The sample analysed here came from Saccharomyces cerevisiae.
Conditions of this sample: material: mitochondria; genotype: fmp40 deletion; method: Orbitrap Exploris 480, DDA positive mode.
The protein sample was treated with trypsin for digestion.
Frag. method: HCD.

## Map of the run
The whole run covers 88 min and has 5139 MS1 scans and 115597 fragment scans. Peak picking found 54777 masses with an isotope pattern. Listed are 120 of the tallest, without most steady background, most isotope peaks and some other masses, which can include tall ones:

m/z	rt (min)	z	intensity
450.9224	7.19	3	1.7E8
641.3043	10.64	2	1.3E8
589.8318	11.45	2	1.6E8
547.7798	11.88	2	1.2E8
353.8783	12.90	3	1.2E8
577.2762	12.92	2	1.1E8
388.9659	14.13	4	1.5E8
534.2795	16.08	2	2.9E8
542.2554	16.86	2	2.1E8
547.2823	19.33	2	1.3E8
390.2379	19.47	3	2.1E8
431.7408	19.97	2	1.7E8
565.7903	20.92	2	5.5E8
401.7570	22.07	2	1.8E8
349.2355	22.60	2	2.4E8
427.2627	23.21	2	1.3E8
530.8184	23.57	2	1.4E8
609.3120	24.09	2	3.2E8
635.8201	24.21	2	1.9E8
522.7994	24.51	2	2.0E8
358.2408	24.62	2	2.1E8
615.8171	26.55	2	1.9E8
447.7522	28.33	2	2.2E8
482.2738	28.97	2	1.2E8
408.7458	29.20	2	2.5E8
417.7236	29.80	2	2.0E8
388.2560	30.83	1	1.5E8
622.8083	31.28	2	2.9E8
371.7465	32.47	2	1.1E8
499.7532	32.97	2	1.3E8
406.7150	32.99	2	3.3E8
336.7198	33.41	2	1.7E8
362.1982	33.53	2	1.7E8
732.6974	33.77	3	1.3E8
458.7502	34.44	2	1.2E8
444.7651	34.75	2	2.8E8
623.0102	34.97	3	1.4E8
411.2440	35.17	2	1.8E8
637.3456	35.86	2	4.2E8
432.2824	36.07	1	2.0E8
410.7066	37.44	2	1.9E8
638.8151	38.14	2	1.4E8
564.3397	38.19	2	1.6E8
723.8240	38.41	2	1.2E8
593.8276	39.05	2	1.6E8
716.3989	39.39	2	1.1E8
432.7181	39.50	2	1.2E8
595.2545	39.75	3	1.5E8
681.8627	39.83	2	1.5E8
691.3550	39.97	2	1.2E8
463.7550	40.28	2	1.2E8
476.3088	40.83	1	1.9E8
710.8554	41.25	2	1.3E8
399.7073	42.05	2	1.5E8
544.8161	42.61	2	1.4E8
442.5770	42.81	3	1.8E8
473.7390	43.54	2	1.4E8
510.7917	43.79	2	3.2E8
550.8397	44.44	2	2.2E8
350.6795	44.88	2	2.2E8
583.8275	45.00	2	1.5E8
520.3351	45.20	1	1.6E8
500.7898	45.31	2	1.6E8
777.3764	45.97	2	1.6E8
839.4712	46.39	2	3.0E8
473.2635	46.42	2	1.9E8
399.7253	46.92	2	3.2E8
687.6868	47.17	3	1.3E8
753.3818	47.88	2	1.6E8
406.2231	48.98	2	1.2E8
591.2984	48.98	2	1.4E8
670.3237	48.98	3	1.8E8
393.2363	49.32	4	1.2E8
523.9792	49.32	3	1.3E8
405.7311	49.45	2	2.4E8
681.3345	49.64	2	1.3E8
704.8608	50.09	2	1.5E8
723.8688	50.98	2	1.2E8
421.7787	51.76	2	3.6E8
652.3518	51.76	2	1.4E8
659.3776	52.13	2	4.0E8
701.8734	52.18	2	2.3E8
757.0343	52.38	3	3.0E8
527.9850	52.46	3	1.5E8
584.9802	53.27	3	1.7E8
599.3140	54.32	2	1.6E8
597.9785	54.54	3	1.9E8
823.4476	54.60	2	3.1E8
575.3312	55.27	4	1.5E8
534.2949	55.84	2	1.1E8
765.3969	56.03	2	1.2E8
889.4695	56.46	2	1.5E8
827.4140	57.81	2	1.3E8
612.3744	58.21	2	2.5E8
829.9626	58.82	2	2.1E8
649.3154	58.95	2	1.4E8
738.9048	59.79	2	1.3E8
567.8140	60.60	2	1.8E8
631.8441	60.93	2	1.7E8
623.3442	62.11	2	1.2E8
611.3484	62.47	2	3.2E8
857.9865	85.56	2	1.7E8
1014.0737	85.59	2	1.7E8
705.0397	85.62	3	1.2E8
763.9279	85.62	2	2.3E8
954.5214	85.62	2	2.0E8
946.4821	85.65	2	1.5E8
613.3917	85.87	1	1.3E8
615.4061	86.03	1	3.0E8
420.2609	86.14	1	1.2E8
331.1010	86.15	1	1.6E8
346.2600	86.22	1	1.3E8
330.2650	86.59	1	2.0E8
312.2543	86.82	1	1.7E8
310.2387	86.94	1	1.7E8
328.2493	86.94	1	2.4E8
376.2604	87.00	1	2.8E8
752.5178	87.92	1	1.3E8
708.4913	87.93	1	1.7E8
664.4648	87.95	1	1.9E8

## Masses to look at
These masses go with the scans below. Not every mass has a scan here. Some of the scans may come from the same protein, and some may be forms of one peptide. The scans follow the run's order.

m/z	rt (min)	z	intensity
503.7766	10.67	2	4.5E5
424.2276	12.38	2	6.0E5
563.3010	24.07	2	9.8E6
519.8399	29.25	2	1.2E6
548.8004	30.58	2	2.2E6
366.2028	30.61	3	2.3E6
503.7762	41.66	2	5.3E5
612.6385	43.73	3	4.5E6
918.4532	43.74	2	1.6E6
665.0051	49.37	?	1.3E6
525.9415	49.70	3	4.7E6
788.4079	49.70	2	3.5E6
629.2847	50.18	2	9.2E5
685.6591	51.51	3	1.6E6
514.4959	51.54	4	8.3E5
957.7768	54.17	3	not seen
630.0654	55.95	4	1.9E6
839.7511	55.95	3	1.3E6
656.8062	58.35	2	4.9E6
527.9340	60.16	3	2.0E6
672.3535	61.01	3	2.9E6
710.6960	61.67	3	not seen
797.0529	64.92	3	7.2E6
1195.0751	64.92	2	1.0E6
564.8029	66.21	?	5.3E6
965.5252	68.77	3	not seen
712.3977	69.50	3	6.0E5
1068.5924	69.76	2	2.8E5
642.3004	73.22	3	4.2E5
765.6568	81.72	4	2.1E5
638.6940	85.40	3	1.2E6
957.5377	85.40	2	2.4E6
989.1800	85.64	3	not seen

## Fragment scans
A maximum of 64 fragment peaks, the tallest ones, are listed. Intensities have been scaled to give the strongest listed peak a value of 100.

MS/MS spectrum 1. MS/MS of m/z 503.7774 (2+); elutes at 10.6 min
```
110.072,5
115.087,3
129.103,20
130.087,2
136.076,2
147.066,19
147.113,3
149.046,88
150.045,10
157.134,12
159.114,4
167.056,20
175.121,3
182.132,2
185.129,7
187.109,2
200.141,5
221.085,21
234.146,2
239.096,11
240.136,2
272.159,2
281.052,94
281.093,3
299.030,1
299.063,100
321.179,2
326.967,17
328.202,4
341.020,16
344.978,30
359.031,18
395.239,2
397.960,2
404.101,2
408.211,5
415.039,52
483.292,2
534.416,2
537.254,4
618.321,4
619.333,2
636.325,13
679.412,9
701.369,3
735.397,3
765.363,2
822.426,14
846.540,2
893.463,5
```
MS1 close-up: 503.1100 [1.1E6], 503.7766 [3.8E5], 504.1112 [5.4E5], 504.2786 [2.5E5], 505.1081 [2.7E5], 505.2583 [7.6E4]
Match: LASVVESSSK
Reliability: fairly confident
Assigned peaks: 129.103: y1-H2O, 130.087: y1-NH3, 147.113: y1, 157.134: a2, 185.129: b2, 234.146: y2, 272.159: b3, 321.179: y3, 408.211: y4, 537.254: y5, 636.325: y6, 735.397: y7, 822.426: y8, 893.463: y9

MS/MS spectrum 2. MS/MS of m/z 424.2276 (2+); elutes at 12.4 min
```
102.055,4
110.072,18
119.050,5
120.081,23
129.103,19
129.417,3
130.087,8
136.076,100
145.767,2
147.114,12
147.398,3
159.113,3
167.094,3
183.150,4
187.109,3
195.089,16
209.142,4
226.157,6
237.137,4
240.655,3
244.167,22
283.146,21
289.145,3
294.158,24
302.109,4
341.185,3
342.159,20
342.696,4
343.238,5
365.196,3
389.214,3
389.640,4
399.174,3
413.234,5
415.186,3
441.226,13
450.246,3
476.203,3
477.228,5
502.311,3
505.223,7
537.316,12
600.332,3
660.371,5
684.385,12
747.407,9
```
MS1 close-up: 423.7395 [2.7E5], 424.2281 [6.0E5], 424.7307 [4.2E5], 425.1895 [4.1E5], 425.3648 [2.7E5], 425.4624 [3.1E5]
Match: YFGHVPK
Reliability: confident
Assigned peaks: 110.072: imm H, 120.081: imm F, 129.103: y1-H2O, 130.087: y1-NH3, 136.076: imm Y, 147.114: y1, 167.094: internal GH-CO, 195.089: internal GH, 209.142: internal HV-CO, 226.157: y2-H2O, 237.137: internal HV, 240.655: y4^2, 244.167: y2, 283.146: a2, 294.158: internal GHV, 342.159: internal FGH, 342.696: y6^2, 343.238: y3, 441.226: internal FGHV, 477.228: a4, 505.223: b4, 537.316: y5, 684.385: y6

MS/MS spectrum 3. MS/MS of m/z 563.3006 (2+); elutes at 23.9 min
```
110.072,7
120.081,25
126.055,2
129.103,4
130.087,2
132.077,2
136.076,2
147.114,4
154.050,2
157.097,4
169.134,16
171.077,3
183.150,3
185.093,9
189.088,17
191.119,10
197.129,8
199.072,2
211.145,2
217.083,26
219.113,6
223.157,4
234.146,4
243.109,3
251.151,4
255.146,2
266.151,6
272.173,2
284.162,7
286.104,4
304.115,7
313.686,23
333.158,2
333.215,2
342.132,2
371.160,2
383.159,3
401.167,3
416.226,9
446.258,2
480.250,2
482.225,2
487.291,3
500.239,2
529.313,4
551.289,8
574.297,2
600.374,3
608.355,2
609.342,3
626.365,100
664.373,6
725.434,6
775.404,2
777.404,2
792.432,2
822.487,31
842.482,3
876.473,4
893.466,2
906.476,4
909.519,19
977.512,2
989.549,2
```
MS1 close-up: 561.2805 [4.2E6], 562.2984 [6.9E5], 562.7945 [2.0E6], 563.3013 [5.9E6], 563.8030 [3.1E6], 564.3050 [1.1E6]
Match: SESPVPLGSPR
Reliability: confident
Assigned peaks: 157.097: internal SP-CO, 169.134: internal PV-CO, 183.150: internal PL-CO, 185.093: internal SP, 189.088: a2, 197.129: internal PV, 199.072: b2-H2O, 211.145: internal PL, 217.083: b2, 255.146: y2-NH3, 266.151: internal SPV-H2O, 272.173: y2, 284.162: internal SPV, 286.104: b3-H2O, 304.115: b3, 313.686: y6^2, 383.159: b4-H2O, 401.167: b4, 416.226: y4, 446.258: y9-H2O^2, 482.225: b5-H2O, 500.239: b5, 529.313: y5, 608.355: y6-H2O, 609.342: y6-NH3, 626.365: y6, 725.434: y7, 822.487: y8, 909.519: y9

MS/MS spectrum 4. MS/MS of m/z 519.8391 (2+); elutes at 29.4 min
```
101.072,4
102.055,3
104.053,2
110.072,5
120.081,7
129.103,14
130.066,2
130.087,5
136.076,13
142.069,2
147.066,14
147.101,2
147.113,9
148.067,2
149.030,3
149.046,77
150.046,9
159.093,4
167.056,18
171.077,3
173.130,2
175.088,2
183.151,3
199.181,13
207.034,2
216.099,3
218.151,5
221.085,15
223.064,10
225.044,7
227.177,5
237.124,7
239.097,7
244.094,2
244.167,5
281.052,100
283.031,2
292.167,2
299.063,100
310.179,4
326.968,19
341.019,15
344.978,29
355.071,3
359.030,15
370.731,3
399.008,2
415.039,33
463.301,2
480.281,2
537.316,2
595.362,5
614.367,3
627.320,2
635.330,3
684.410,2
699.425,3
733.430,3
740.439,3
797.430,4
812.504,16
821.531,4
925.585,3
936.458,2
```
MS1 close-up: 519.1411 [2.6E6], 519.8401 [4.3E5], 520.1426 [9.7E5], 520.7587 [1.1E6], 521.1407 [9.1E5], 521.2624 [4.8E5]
Match: IILLRPN(deam)AK
Reliability: tentative
Assigned peaks: 129.103: y1-H2O, 130.087: y1-NH3, 147.113: y1, 199.181: a2, 218.151: y2, 227.177: b2, 463.301: y8^2, 699.425: y6, 812.504: y7, 821.531: b7, 925.585: y8

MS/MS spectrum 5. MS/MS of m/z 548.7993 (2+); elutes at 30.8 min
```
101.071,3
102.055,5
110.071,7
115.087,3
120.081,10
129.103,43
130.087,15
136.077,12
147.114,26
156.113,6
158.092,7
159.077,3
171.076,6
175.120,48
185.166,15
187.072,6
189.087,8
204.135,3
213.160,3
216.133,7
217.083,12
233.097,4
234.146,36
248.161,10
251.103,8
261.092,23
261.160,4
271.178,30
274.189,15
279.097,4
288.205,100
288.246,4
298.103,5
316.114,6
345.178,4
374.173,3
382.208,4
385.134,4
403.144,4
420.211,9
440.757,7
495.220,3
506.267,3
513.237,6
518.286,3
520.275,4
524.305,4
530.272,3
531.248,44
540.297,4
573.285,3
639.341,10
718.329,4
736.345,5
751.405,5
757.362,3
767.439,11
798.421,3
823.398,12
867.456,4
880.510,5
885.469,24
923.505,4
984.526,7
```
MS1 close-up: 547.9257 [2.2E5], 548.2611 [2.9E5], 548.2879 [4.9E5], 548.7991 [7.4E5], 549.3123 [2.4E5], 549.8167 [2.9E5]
Match: TDLKDYITK
Reliability: confident
Assigned peaks: 129.103: y1-H2O, 130.087: y1-NH3, 136.077: imm Y, 147.114: y1, 189.087: a2, 217.083: b2, 248.161: y2, 440.757: y7^2, 524.305: y4, 573.285: b5, 639.341: y5, 718.329: b6-H2O, 736.345: b6, 767.439: y6, 880.510: y7

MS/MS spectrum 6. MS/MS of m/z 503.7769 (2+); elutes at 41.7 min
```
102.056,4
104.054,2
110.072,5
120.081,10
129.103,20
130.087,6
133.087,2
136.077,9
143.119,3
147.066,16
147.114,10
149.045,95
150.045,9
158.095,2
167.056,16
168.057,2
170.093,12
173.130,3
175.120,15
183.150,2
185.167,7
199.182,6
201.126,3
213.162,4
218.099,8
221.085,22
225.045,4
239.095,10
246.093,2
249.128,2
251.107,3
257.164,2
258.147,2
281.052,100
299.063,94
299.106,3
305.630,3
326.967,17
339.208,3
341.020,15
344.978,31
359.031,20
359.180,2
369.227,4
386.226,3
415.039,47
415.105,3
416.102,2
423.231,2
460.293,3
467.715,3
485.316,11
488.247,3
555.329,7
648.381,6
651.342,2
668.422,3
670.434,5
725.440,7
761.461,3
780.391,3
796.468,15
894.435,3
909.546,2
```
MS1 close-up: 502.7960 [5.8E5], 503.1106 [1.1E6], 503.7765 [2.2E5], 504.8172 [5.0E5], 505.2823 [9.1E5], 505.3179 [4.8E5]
Match: NMLYPLQK
Reliability: fairly confident
Assigned peaks: 104.054: imm M, 129.103: y1-H2O, 130.087: y1-NH3, 136.077: imm Y, 147.114: y1, 218.099: a2, 246.093: b2, 257.164: y2-H2O, 258.147: y2-NH3, 359.180: b3, 485.316: y4, 648.381: y5, 761.461: y6

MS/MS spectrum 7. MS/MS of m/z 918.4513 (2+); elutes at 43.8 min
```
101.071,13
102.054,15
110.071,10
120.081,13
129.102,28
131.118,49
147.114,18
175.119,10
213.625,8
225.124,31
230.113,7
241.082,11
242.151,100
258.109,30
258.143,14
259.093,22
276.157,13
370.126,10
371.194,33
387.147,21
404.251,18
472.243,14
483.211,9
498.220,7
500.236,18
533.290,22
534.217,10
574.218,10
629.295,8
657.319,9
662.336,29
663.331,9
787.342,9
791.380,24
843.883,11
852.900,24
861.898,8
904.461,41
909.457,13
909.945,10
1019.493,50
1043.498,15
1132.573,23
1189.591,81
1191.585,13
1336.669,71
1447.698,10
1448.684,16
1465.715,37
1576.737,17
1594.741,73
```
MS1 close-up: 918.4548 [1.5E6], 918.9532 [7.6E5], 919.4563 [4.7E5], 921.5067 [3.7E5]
Match: IQEEFGLDLEEEKEK
Reliability: confident
Assigned peaks: 101.071: imm Q, 102.054: imm E, 120.081: imm F, 129.102: y1-H2O, 147.114: y1, 225.124: b2-NH3, 230.113: internal QE-CO, 241.082: internal EE-H2O, 242.151: b2, 258.109: internal QE, 258.143: y2-H2O, 259.093: internal EE, 276.157: y2, 371.194: b3, 404.251: y3, 472.243: a4, 483.211: b4-NH3, 500.236: b4, 533.290: y4, 534.217: internal QEEF, 629.295: b5-H2O, 662.336: y5, 791.380: y6, 852.900: y14-H2O^2, 861.898: y14^2, 904.461: y7, 909.457: precursor-H2O^2, 909.945: precursor-NH3^2, 1019.493: y8, 1132.573: y9, 1189.591: y10, 1336.669: y11, 1447.698: y12-H2O, 1448.684: y12-NH3, 1465.715: y12, 1576.737: y13-H2O, 1594.741: y13

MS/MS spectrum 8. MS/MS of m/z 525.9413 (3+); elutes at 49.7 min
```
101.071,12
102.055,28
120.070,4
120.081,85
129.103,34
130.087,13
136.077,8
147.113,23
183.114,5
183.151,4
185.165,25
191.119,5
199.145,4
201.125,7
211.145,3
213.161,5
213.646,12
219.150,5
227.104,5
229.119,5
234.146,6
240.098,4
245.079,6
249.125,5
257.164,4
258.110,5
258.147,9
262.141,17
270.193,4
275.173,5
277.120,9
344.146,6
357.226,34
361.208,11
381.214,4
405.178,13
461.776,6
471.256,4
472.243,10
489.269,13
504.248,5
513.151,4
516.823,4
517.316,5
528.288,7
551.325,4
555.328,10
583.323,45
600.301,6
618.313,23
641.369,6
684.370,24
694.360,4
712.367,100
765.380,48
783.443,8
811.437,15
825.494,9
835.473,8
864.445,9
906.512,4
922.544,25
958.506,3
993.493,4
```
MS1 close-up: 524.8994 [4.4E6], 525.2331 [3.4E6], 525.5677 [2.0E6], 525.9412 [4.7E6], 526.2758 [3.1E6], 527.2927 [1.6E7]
Match: RLSPEEVFEQVDK
Reliability: confident
Assigned peaks: 101.071: imm Q, 102.055: imm E, 120.081: imm F, 129.103: y1-H2O, 130.087: y1-NH3, 147.113: y1, 183.114: internal LS-H2O, 201.125: internal LS, 227.104: internal PE, 229.119: internal EV, 240.098: internal EQ-H2O, 249.125: internal FE-CO, 258.110: internal EQ, 262.141: y2, 270.193: b2, 277.120: internal FE, 357.226: b3, 361.208: y3, 405.178: internal FEQ, 471.256: y4-H2O, 472.243: y4-NH3, 489.269: y4, 504.248: internal VFEQ, 555.328: a5, 583.323: b5, 600.301: y5-H2O, 618.313: y5, 684.370: a6, 694.360: b6-H2O, 712.367: b6, 765.380: y6, 783.443: a7, 811.437: b7, 864.445: y7, 958.506: b8, 993.493: y8

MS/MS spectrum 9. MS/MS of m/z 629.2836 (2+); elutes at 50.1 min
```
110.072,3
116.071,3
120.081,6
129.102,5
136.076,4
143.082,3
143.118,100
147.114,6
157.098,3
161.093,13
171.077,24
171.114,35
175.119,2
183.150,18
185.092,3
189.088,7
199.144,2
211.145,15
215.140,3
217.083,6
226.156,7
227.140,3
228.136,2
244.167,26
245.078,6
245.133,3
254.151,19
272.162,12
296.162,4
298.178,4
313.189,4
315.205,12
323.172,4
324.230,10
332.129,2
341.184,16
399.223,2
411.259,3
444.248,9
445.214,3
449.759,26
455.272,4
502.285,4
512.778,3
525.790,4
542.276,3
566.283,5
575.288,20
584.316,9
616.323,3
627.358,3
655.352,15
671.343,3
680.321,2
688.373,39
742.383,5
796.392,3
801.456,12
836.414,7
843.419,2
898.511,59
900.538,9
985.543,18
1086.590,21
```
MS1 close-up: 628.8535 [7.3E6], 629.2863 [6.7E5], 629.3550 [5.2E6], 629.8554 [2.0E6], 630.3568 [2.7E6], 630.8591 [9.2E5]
Match: DELGYNPFM(ox)R
Reliability: fairly confident
Assigned peaks: 120.081: imm F, 136.076: imm Y, 175.119: y1, 217.083: a2, 245.078: b2, 566.283: y4, 616.323: y5-CH4SO, 680.321: y5
Likely also present: GITSPILMEAPK (2+, m/z 628.85): 147.114: y1, 171.114: b2, 244.167: y2, 272.162: b3, 315.205: y3, 444.248: y4, 575.288: y5, 688.373: y6, 801.456: y7, 898.511: y8, 985.543: y9, 1086.590: y10

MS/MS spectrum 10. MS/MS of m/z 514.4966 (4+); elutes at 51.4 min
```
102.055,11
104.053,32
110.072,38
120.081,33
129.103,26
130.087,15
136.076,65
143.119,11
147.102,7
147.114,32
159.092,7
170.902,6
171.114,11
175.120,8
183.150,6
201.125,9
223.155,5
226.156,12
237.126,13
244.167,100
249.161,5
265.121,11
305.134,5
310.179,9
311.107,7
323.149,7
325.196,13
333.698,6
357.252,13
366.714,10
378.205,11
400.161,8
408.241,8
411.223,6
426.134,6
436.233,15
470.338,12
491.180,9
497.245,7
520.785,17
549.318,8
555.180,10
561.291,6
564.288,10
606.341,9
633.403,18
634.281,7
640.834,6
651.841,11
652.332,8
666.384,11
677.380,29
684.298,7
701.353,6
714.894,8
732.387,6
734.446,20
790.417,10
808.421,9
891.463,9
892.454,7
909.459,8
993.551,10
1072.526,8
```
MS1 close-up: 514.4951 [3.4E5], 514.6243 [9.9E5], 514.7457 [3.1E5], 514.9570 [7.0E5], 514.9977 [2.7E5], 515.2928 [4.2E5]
Match: M(ox)YDEVVFDHLHEITYK
Reliability: confident
Assigned peaks: 102.055: imm E, 104.053: imm M, 110.072: imm H, 120.081: imm F, 129.103: y1-H2O, 130.087: y1-NH3, 136.076: imm Y, 147.114: y1, 310.179: y2, 311.107: b2, 378.205: internal ITY, 400.161: internal FDH, 411.223: y3, 426.134: b3, 491.180: b4-CH4SO, 520.785: y8^2, 555.180: b4, 651.841: y10^2, 701.353: y11^2, 790.417: y6
Likely also present: LGQHIGAMTYLLPK (3+, m/z 514.62): 171.114: b2, 244.167: y2, 357.252: y3, 436.233: b4, 470.338: y4, 549.318: b5, 606.341: b6, 633.403: y5, 677.380: b7, 734.446: y6, 808.421: b8, 993.551: y9, 1072.526: b10

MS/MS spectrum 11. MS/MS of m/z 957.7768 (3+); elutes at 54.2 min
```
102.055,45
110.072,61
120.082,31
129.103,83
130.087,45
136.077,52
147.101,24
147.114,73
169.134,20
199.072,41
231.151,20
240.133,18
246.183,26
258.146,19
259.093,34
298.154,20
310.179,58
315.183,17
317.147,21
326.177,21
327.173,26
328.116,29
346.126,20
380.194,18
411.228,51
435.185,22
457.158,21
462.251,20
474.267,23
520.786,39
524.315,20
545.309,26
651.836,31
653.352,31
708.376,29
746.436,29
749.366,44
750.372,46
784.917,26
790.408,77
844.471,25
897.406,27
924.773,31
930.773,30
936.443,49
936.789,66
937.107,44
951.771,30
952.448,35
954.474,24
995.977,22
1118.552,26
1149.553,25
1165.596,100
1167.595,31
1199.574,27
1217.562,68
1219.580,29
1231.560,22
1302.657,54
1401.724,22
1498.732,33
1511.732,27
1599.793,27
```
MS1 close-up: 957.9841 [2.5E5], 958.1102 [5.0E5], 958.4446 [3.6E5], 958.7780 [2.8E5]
Compared with scan 10, the neutral mass is about 816.35 Da heavier. Recurring here: scan 10's y1, y2, y3, y6, y8^2 and y10^2.
Match: ESEEVDKM(ox)YDEVVFDHLHEITYK
Reliability: confident
Assigned peaks: 102.055: a1, 110.072: imm H, 120.082: imm F, 129.103: y1-H2O, 130.087: y1-NH3, 136.077: imm Y, 147.114: y1, 199.072: b2-H2O, 259.093: internal EE, 310.179: y2, 328.116: b3-H2O, 346.126: b3, 380.194: internal LHE, 411.228: y3, 457.158: b4-H2O, 520.786: y8^2, 524.315: y4, 651.836: y10^2, 653.352: y5, 790.408: y6, 936.443: precursor-CH4SO^3, 951.771: precursor-H2O^3, 954.474: y15^2, 1149.553: y18^2, 1302.657: y10, 1401.724: y11

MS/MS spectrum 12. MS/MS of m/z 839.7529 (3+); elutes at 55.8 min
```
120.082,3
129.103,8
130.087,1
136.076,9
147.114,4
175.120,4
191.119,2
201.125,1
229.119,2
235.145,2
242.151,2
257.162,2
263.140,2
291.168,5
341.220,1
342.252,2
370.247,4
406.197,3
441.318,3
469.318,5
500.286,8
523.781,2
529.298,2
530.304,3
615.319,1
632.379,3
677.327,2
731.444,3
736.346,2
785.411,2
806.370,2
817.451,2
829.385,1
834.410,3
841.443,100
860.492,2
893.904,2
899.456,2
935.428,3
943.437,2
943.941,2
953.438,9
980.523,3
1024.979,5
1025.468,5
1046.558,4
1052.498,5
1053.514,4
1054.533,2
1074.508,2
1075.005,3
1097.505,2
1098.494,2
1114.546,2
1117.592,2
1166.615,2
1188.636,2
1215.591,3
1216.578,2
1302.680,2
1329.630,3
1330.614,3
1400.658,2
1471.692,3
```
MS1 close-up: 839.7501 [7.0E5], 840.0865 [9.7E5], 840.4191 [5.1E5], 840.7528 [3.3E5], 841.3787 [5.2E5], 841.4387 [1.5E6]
Match: KGALVYVEADAANYVFERDDGSK
Reliability: confident
Assigned peaks: 120.082: imm F, 129.103: y1-H2O, 130.087: y1-NH3, 136.076: imm Y, 147.114: y1, 242.151: internal GAL, 257.162: b3, 291.168: y3, 341.220: internal GALV, 342.252: a4, 370.247: b4, 406.197: y4, 441.318: a5, 469.318: b5, 523.781: b10^2, 632.379: b6, 677.327: y6, 731.444: b7, 736.346: y13^2, 806.370: y7, 829.385: y15^2, 860.492: b8, 893.904: y16^2, 935.428: y8-H2O, 943.437: y17^2, 943.941: y17^2 iso1, 953.438: y8, 1024.979: y18^2, 1046.558: b10, 1052.498: y9, 1074.508: y19^2, 1075.005: y19^2 iso1, 1117.592: b11, 1188.636: b12, 1302.680: b13, 1329.630: y11, 1400.658: y12, 1471.692: y13

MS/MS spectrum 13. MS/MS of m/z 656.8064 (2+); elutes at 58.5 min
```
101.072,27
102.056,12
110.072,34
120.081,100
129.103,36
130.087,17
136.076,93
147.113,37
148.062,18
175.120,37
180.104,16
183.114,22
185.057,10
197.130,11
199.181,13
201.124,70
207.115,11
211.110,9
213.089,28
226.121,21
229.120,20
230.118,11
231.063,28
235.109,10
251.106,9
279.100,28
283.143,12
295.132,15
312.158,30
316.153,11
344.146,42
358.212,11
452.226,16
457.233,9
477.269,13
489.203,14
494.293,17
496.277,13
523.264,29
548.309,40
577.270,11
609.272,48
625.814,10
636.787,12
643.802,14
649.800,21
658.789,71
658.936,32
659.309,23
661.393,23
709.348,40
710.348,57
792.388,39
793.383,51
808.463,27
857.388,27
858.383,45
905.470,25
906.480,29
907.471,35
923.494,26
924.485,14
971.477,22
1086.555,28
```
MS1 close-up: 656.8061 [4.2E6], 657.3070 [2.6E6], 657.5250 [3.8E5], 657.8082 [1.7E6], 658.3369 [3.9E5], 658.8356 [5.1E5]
Match: DDIIM(ox)WANYR
Reliability: confident
Assigned peaks: 136.076: imm Y, 175.120: y1, 231.063: b2, 316.153: a3, 344.146: b3, 452.226: y3, 457.233: b4, 523.264: y4, 709.348: y5, 905.470: y7-CH4SO

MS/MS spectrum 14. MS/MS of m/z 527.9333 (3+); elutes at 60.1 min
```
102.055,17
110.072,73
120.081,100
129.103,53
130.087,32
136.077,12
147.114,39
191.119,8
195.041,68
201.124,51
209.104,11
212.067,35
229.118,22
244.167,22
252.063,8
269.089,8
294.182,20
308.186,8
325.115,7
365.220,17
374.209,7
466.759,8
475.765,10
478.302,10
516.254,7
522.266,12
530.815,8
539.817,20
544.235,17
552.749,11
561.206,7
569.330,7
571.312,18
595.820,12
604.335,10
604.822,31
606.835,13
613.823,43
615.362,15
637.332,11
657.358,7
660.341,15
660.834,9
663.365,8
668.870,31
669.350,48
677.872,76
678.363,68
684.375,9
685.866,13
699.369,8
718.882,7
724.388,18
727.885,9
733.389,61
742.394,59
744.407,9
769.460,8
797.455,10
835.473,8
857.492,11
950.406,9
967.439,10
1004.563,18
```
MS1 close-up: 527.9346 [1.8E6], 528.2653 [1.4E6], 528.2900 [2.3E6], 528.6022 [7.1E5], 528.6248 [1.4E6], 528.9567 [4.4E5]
Match: N(-nh3)NGTAHFLEHLAFK
Reliability: doubtful
Alternative assignments: NN(-nh3)GTAHFLEHLAFK (doubtful)
Assigned peaks under the best match: 102.055: imm E, 110.072: imm H, 120.081: imm F, 129.103: y1-H2O, 130.087: y1-NH3, 147.114: y1, 195.041: b2-NH3, 209.104: internal AH, 212.067: b2, 252.063: b3-NH3, 269.089: b3, 294.182: y2, 308.186: y5^2, 365.220: y3, 478.302: y4, 544.235: b10-NH3^2, 552.749: b10^2, 561.206: b6-NH3, 571.312: y9^2, 606.835: y10^2, 615.362: y5, 657.358: y11^2, 685.866: y12^2, 744.407: y6, 857.492: y7, 950.406: b9-NH3, 967.439: b9, 1004.563: y8

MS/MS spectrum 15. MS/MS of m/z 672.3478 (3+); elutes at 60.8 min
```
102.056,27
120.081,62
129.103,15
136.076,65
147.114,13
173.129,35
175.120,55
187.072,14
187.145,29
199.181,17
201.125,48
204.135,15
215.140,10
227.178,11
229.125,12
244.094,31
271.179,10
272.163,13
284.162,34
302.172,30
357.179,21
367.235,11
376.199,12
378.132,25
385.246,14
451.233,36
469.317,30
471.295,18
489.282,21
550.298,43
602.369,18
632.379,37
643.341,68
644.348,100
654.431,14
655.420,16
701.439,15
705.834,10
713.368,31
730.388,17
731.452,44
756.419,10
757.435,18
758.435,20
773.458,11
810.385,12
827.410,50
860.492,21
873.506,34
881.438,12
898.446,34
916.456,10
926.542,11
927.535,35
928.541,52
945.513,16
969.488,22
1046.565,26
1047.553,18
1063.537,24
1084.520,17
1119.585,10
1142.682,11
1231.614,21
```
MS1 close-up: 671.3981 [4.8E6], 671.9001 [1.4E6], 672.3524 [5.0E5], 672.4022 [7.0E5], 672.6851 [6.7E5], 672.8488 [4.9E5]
Against scan 12, the neutral mass is about 502.22 Da lighter. Recurring here: scan 12's b5, b6, b7, b8 and b10. Moved by the same mass: scan 12's y8 to 451.233 (y3 here), y11 to 827.410 (y6 here), y12 to 898.446 (y7 here), y13 to 969.488 (y8 here).
Match: KGALVYVEADAANYVFER
Reliability: confident
Assigned peaks: 102.056: imm E, 120.081: imm F, 136.076: imm Y, 175.120: y1, 451.233: y3, 469.317: b5, 550.298: y4, 632.379: b6, 713.368: y5, 731.452: b7, 810.385: y6-NH3, 827.410: y6, 860.492: b8, 898.446: y7, 969.488: y8, 1046.565: b10, 1084.520: y9

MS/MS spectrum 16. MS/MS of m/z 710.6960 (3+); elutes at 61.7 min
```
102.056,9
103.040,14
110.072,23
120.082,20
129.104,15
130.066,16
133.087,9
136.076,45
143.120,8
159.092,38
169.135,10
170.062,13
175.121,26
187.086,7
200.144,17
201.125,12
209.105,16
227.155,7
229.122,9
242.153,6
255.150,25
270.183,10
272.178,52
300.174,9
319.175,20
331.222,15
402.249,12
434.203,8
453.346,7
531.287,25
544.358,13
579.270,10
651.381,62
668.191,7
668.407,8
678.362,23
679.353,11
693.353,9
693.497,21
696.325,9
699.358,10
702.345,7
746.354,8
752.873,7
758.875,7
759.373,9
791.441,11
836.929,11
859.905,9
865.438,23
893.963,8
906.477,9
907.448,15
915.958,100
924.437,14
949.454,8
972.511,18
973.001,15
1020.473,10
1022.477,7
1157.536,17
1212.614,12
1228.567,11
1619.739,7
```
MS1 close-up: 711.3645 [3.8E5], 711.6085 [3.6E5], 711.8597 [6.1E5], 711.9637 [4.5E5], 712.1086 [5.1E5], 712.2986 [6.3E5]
Match: WLTGGVNYSYLLSTEDRR
Reliability: fairly confident
Assigned peaks: 102.056: imm E, 136.076: imm Y, 159.092: imm W, 175.121: y1, 272.178: a2, 300.174: b2, 331.222: y2, 693.353: y11-NH3^2, 746.354: y6-NH3, 758.875: y12^2, 759.373: y12^2 iso1, 836.929: y14^2, 865.438: y15^2, 907.448: y16-NH3^2, 915.958: y16^2, 972.511: y17^2

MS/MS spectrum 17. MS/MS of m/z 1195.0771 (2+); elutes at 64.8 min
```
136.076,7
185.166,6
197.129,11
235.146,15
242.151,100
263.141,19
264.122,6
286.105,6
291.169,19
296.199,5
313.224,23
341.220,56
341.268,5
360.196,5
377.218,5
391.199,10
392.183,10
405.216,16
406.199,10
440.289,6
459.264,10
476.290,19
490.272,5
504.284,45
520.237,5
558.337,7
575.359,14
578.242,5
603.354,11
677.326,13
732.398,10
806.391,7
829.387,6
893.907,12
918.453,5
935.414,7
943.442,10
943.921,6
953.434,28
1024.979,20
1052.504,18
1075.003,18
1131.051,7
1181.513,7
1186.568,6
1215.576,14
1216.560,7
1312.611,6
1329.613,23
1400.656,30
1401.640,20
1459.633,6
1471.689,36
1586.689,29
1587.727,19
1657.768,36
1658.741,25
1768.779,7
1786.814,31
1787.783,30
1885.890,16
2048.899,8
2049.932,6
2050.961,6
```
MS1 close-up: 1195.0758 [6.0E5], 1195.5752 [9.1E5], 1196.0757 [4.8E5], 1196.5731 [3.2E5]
Compared with scan 12, the neutral mass is about 128.10 Da lighter. Recurring here: that scan's y9, y11, y12, y13, y15^2, y16^2, y17^2 and y18^2. Shifted by that mass: scan 12's b4 to 242.151 (b3 here), b5 to 341.220 (b4 here), b6 to 504.284 (b5 here), b7 to 603.354 (b6 here), b8 to 732.398 (b7 here).
Match: GALVYVEADAANYVFERDDGSK
Reliability: confident
Assigned peaks: 136.076: imm Y, 235.146: internal VY-CO, 242.151: b3, 263.141: internal VY, 291.169: y3, 313.224: a4, 341.220: b4, 392.183: internal YVE, 406.199: y4, 476.290: a5, 504.284: b5, 575.359: a6, 603.354: b6, 677.326: y6, 732.398: b7, 829.387: y15^2, 893.907: y16^2, 918.453: b9, 935.414: y8-H2O, 943.442: y17^2, 953.434: y8, 1024.979: y18^2, 1052.504: y9, 1131.051: y20^2, 1186.568: precursor-NH3^2, 1215.576: y10, 1312.611: y11-NH3, 1329.613: y11, 1400.656: y12, 1471.689: y13, 1657.768: y15, 1768.779: y16-H2O, 1786.814: y16, 1885.890: y17, 2048.899: y18

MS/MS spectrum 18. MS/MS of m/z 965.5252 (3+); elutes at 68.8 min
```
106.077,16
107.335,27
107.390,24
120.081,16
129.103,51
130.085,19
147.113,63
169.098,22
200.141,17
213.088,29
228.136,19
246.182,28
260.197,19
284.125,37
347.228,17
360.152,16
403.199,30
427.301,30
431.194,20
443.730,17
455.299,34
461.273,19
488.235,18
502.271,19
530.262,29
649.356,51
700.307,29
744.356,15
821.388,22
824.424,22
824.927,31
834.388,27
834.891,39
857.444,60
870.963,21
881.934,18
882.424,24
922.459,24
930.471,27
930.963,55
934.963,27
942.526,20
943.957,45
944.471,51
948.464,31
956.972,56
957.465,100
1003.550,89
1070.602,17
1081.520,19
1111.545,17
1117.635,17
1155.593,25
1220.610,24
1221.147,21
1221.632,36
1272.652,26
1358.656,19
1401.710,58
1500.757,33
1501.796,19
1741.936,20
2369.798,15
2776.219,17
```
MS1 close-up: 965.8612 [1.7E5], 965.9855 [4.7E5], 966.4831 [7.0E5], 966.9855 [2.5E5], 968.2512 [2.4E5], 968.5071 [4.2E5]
Match: KLNVPGFWPDPATLNQIPKEPYEIK
Reliability: fairly confident
Assigned peaks: 120.081: imm F, 129.103: y1-H2O, 130.085: y1-NH3, 147.113: y1, 260.197: y2, 427.301: a4, 455.299: b4, 502.271: y8^2, 649.356: y5, 942.526: b8, 1003.550: y8

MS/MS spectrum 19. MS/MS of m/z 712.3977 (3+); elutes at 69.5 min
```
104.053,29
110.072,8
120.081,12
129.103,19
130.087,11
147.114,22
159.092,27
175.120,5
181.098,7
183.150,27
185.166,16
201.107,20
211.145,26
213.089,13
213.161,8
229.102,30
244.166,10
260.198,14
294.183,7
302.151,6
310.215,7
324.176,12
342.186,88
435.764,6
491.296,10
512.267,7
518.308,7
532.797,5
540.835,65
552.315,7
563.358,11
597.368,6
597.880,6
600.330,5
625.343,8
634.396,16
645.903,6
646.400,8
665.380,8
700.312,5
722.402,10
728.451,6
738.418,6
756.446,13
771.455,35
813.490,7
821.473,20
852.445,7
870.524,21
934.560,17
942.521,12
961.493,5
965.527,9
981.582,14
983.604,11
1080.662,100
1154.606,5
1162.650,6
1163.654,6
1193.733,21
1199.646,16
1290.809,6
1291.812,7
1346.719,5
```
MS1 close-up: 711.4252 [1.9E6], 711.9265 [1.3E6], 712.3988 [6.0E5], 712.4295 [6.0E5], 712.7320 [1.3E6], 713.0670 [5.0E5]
Relative to scan 18, this peptide measures about 759.38 Da lighter. Shared peaks include that scan's b8 and y1. Shifted by that mass: that scan's y8 to 244.166 (y2 here).
Match: KLNVPGFWPDPATLNQIPK
Reliability: fairly confident
Assigned peaks: 120.081: imm F, 129.103: y1-H2O, 130.087: y1-NH3, 147.114: y1, 159.092: imm W, 244.166: y2, 491.296: y9^2, 728.451: a7, 756.446: b7, 813.490: y7, 942.521: b8, 981.582: y9, 1154.606: b10

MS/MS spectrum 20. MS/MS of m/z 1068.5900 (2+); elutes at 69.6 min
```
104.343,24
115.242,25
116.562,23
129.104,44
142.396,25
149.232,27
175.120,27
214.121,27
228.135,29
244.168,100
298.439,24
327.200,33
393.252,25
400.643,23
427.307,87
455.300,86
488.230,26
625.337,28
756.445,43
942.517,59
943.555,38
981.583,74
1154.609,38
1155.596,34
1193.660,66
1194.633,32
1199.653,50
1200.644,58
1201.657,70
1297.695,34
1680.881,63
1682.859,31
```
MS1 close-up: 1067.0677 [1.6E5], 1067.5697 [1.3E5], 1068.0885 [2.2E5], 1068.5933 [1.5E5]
Match: KLNVPGFWPDPATLNQIPK with an M+1 precursor
Reliability: fairly confident
Assigned peaks: 129.104: y1-H2O, 244.168: y2, 427.307: a4, 455.300: b4, 488.230: internal PGFW, 625.337: internal PATLNQ, 756.445: b7, 942.517: b8, 981.583: y9, 1154.609: b10, 1193.660: y11, 1680.881: y15

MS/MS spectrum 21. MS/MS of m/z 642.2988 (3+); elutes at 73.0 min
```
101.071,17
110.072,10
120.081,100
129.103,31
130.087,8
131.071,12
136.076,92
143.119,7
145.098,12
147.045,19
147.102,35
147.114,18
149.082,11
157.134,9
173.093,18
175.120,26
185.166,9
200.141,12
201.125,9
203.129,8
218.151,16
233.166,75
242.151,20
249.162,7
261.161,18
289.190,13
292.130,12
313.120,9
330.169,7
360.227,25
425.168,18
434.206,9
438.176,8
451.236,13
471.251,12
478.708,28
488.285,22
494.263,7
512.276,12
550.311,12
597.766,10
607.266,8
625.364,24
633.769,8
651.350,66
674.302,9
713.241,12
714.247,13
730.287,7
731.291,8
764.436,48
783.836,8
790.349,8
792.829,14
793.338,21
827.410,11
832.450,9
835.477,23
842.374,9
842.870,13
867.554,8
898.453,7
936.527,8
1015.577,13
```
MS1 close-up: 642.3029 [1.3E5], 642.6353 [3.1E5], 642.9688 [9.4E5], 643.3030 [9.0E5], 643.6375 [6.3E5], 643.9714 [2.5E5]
Match: GALVYVEADAANYVFER + a calcium ion in place of two protons (+37.947 Da) (site open)
Reliability: tentative
Assigned peaks: 101.071: a2, 120.081: imm F, 136.076: imm Y, 175.120: y1, 242.151: b3, 434.206: y3-NH3, 451.236: y3, 783.836: y13-H2O^2, 827.410: y6, 842.374: y14^2, 842.870: y14^2 iso1, 898.453: y7

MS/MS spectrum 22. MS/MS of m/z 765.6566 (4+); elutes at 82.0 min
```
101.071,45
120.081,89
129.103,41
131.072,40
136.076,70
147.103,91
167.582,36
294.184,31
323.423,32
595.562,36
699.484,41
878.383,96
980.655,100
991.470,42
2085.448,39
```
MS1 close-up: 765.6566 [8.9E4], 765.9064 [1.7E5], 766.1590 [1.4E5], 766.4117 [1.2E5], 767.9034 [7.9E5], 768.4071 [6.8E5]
Match: unassigned

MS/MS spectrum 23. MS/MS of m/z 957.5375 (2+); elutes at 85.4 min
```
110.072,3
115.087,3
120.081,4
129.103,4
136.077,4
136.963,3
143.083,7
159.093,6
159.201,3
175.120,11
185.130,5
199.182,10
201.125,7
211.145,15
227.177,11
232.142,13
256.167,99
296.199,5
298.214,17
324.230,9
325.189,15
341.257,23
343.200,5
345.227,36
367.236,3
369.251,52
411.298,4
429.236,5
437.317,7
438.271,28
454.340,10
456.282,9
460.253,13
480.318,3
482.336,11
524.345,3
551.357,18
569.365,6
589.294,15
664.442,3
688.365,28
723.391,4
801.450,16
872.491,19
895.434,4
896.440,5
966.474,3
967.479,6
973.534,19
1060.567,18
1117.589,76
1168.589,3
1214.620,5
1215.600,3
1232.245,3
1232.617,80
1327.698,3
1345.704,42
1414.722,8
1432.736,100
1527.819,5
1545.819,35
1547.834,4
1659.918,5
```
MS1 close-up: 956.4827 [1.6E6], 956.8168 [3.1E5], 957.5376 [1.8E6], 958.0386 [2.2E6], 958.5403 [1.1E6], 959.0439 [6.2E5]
Match: AALLLSLDGSTAIVEDIGR
Reliability: confident
Assigned peaks: 115.087: a2, 143.083: b2, 175.120: y1, 185.130: internal AL, 199.182: internal LL-CO, 201.125: internal LS, 227.177: internal LL, 232.142: y2, 256.167: b3, 298.214: internal ALL, 341.257: a4, 345.227: y3, 369.251: b4, 411.298: internal ALLL, 429.236: internal LSLD, 454.340: a5, 460.253: y4, 482.336: b5, 551.357: b6-H2O, 569.365: b6, 589.294: y5, 664.442: b7-H2O, 688.365: y6, 801.450: y7, 872.491: y8, 973.534: y9, 1060.567: y10, 1117.589: y11, 1215.600: y12-NH3, 1232.617: y12, 1327.698: y13-H2O, 1345.704: y13, 1414.722: y14-H2O, 1432.736: y14, 1527.819: y15-H2O, 1545.819: y15

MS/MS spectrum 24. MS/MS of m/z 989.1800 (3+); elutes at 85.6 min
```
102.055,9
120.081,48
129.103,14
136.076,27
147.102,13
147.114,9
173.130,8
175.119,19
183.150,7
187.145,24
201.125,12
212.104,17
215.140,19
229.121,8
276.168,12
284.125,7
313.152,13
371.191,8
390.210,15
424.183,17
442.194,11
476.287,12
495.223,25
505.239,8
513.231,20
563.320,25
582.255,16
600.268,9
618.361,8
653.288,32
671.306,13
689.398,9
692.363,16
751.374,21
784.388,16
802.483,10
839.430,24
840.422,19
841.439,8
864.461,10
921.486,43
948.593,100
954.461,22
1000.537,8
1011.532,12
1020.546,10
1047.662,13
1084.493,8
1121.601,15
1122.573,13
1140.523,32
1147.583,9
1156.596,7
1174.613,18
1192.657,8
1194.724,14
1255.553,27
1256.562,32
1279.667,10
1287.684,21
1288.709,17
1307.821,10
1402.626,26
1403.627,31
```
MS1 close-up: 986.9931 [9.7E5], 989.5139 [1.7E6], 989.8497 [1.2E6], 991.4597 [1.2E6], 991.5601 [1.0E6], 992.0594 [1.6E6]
Match: LPN(deam)GLTIATEYIPNTSSATVGIFVDAGSR
Reliability: leaning
Assigned peaks: 102.055: imm E, 120.081: imm F, 136.076: imm Y, 175.119: y1, 183.150: a2, 313.152: internal PNT, 390.210: y4, 505.239: y5, 751.374: y7, 864.461: y8, 921.486: y9, 1011.532: b10, 1020.546: y10, 1121.601: y11, 1156.596: b11-H2O, 1174.613: b11, 1279.667: y13, 1287.684: b12

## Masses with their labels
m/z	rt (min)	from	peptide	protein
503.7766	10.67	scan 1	LASVVESSSK	MRP20
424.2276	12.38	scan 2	YFGHVPK	MAS1
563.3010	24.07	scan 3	SESPVPLGSPR	MAS1
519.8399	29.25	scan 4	IILLRPN(deam)AK (uncertain)	MRP20, if the peptide is right
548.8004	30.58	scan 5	TDLKDYITK	MAS1
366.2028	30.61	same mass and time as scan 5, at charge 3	TDLKDYITK	MAS1
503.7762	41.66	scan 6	NMLYPLQK	MRP20
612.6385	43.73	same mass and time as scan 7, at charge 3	IQEEFGLDLEEEKEK	PET100
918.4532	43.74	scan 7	IQEEFGLDLEEEKEK	PET100
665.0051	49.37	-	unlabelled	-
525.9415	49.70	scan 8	RLSPEEVFEQVDK	MAS1
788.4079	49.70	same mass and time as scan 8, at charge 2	RLSPEEVFEQVDK	MAS1
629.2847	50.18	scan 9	DELGYNPFM(ox)R	GLO4
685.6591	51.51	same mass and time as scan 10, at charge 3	M(ox)YDEVVFDHLHEITYK	MAS1
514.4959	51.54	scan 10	M(ox)YDEVVFDHLHEITYK	MAS1
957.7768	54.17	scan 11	ESEEVDKM(ox)YDEVVFDHLHEITYK	MAS1
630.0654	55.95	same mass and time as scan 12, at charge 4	KGALVYVEADAANYVFERDDGSK	RIM1
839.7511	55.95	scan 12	KGALVYVEADAANYVFERDDGSK	RIM1
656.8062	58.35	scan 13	DDIIM(ox)WANYR	MAS1
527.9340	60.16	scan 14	N(-nh3)NGTAHFLEHLAFK (only a guess)	MAS1, if the peptide is right
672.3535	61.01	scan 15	KGALVYVEADAANYVFER	RIM1
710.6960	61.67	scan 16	WLTGGVNYSYLLSTEDRR	GLO4
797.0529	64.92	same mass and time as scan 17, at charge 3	GALVYVEADAANYVFERDDGSK	RIM1
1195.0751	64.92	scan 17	GALVYVEADAANYVFERDDGSK	RIM1
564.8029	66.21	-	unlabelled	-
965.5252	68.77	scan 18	KLNVPGFWPDPATLNQIPKEPYEIK	PET100
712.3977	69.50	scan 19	KLNVPGFWPDPATLNQIPK	PET100
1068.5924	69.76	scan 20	KLNVPGFWPDPATLNQIPK with an M+1 precursor	PET100
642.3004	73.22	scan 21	GALVYVEADAANYVFER + a calcium ion in place of two protons (+37.947 Da) (site open) (only a guess)	RIM1, if the peptide is right
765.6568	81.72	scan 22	unlabelled	-
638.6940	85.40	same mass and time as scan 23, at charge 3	AALLLSLDGSTAIVEDIGR	MAS1
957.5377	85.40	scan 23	AALLLSLDGSTAIVEDIGR	MAS1
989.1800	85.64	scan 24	LPN(deam)GLTIATEYIPNTSSATVGIFVDAGSR (uncertain)	MAS1, if the peptide is right

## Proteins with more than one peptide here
- Scans 1 and 6: 2 peptides of Large ribosomal subunit protein uL23m (MRP20, P32387). These scans cover residues 10-17 and 34-43 of its 263 residues. Scan 4 may belong here too.
- Scans 2, 3, 5, 8, 10, 11, 13 and 23: 8 peptides of Mitochondrial-processing peptidase subunit beta (MAS1, P10507). These scans cover residues 150-172, 193-201, 228-245, 382-400, 408-420 and 424-433 of its 462 residues. Scans 14 and 24 may belong here too.
- Scans 7, 18, 19 and 20: 3 peptides of Protein PET100, mitochondrial (PET100, P38958). These scans cover residues 42-66 and 87-101 of its 111 residues.
- Scans 9 and 16: 2 peptides of Hydroxyacylglutathione hydrolase, mitochondrial (GLO4, Q12320). These scans cover residues 20-37 and 243-252 of its 285 residues.
- Scans 12, 15 and 17: 3 peptides of Single-stranded DNA-binding protein RIM1, mitochondrial (RIM1, P32445). These scans cover residues 80-102 of its 135 residues. Scan 21 may belong here too.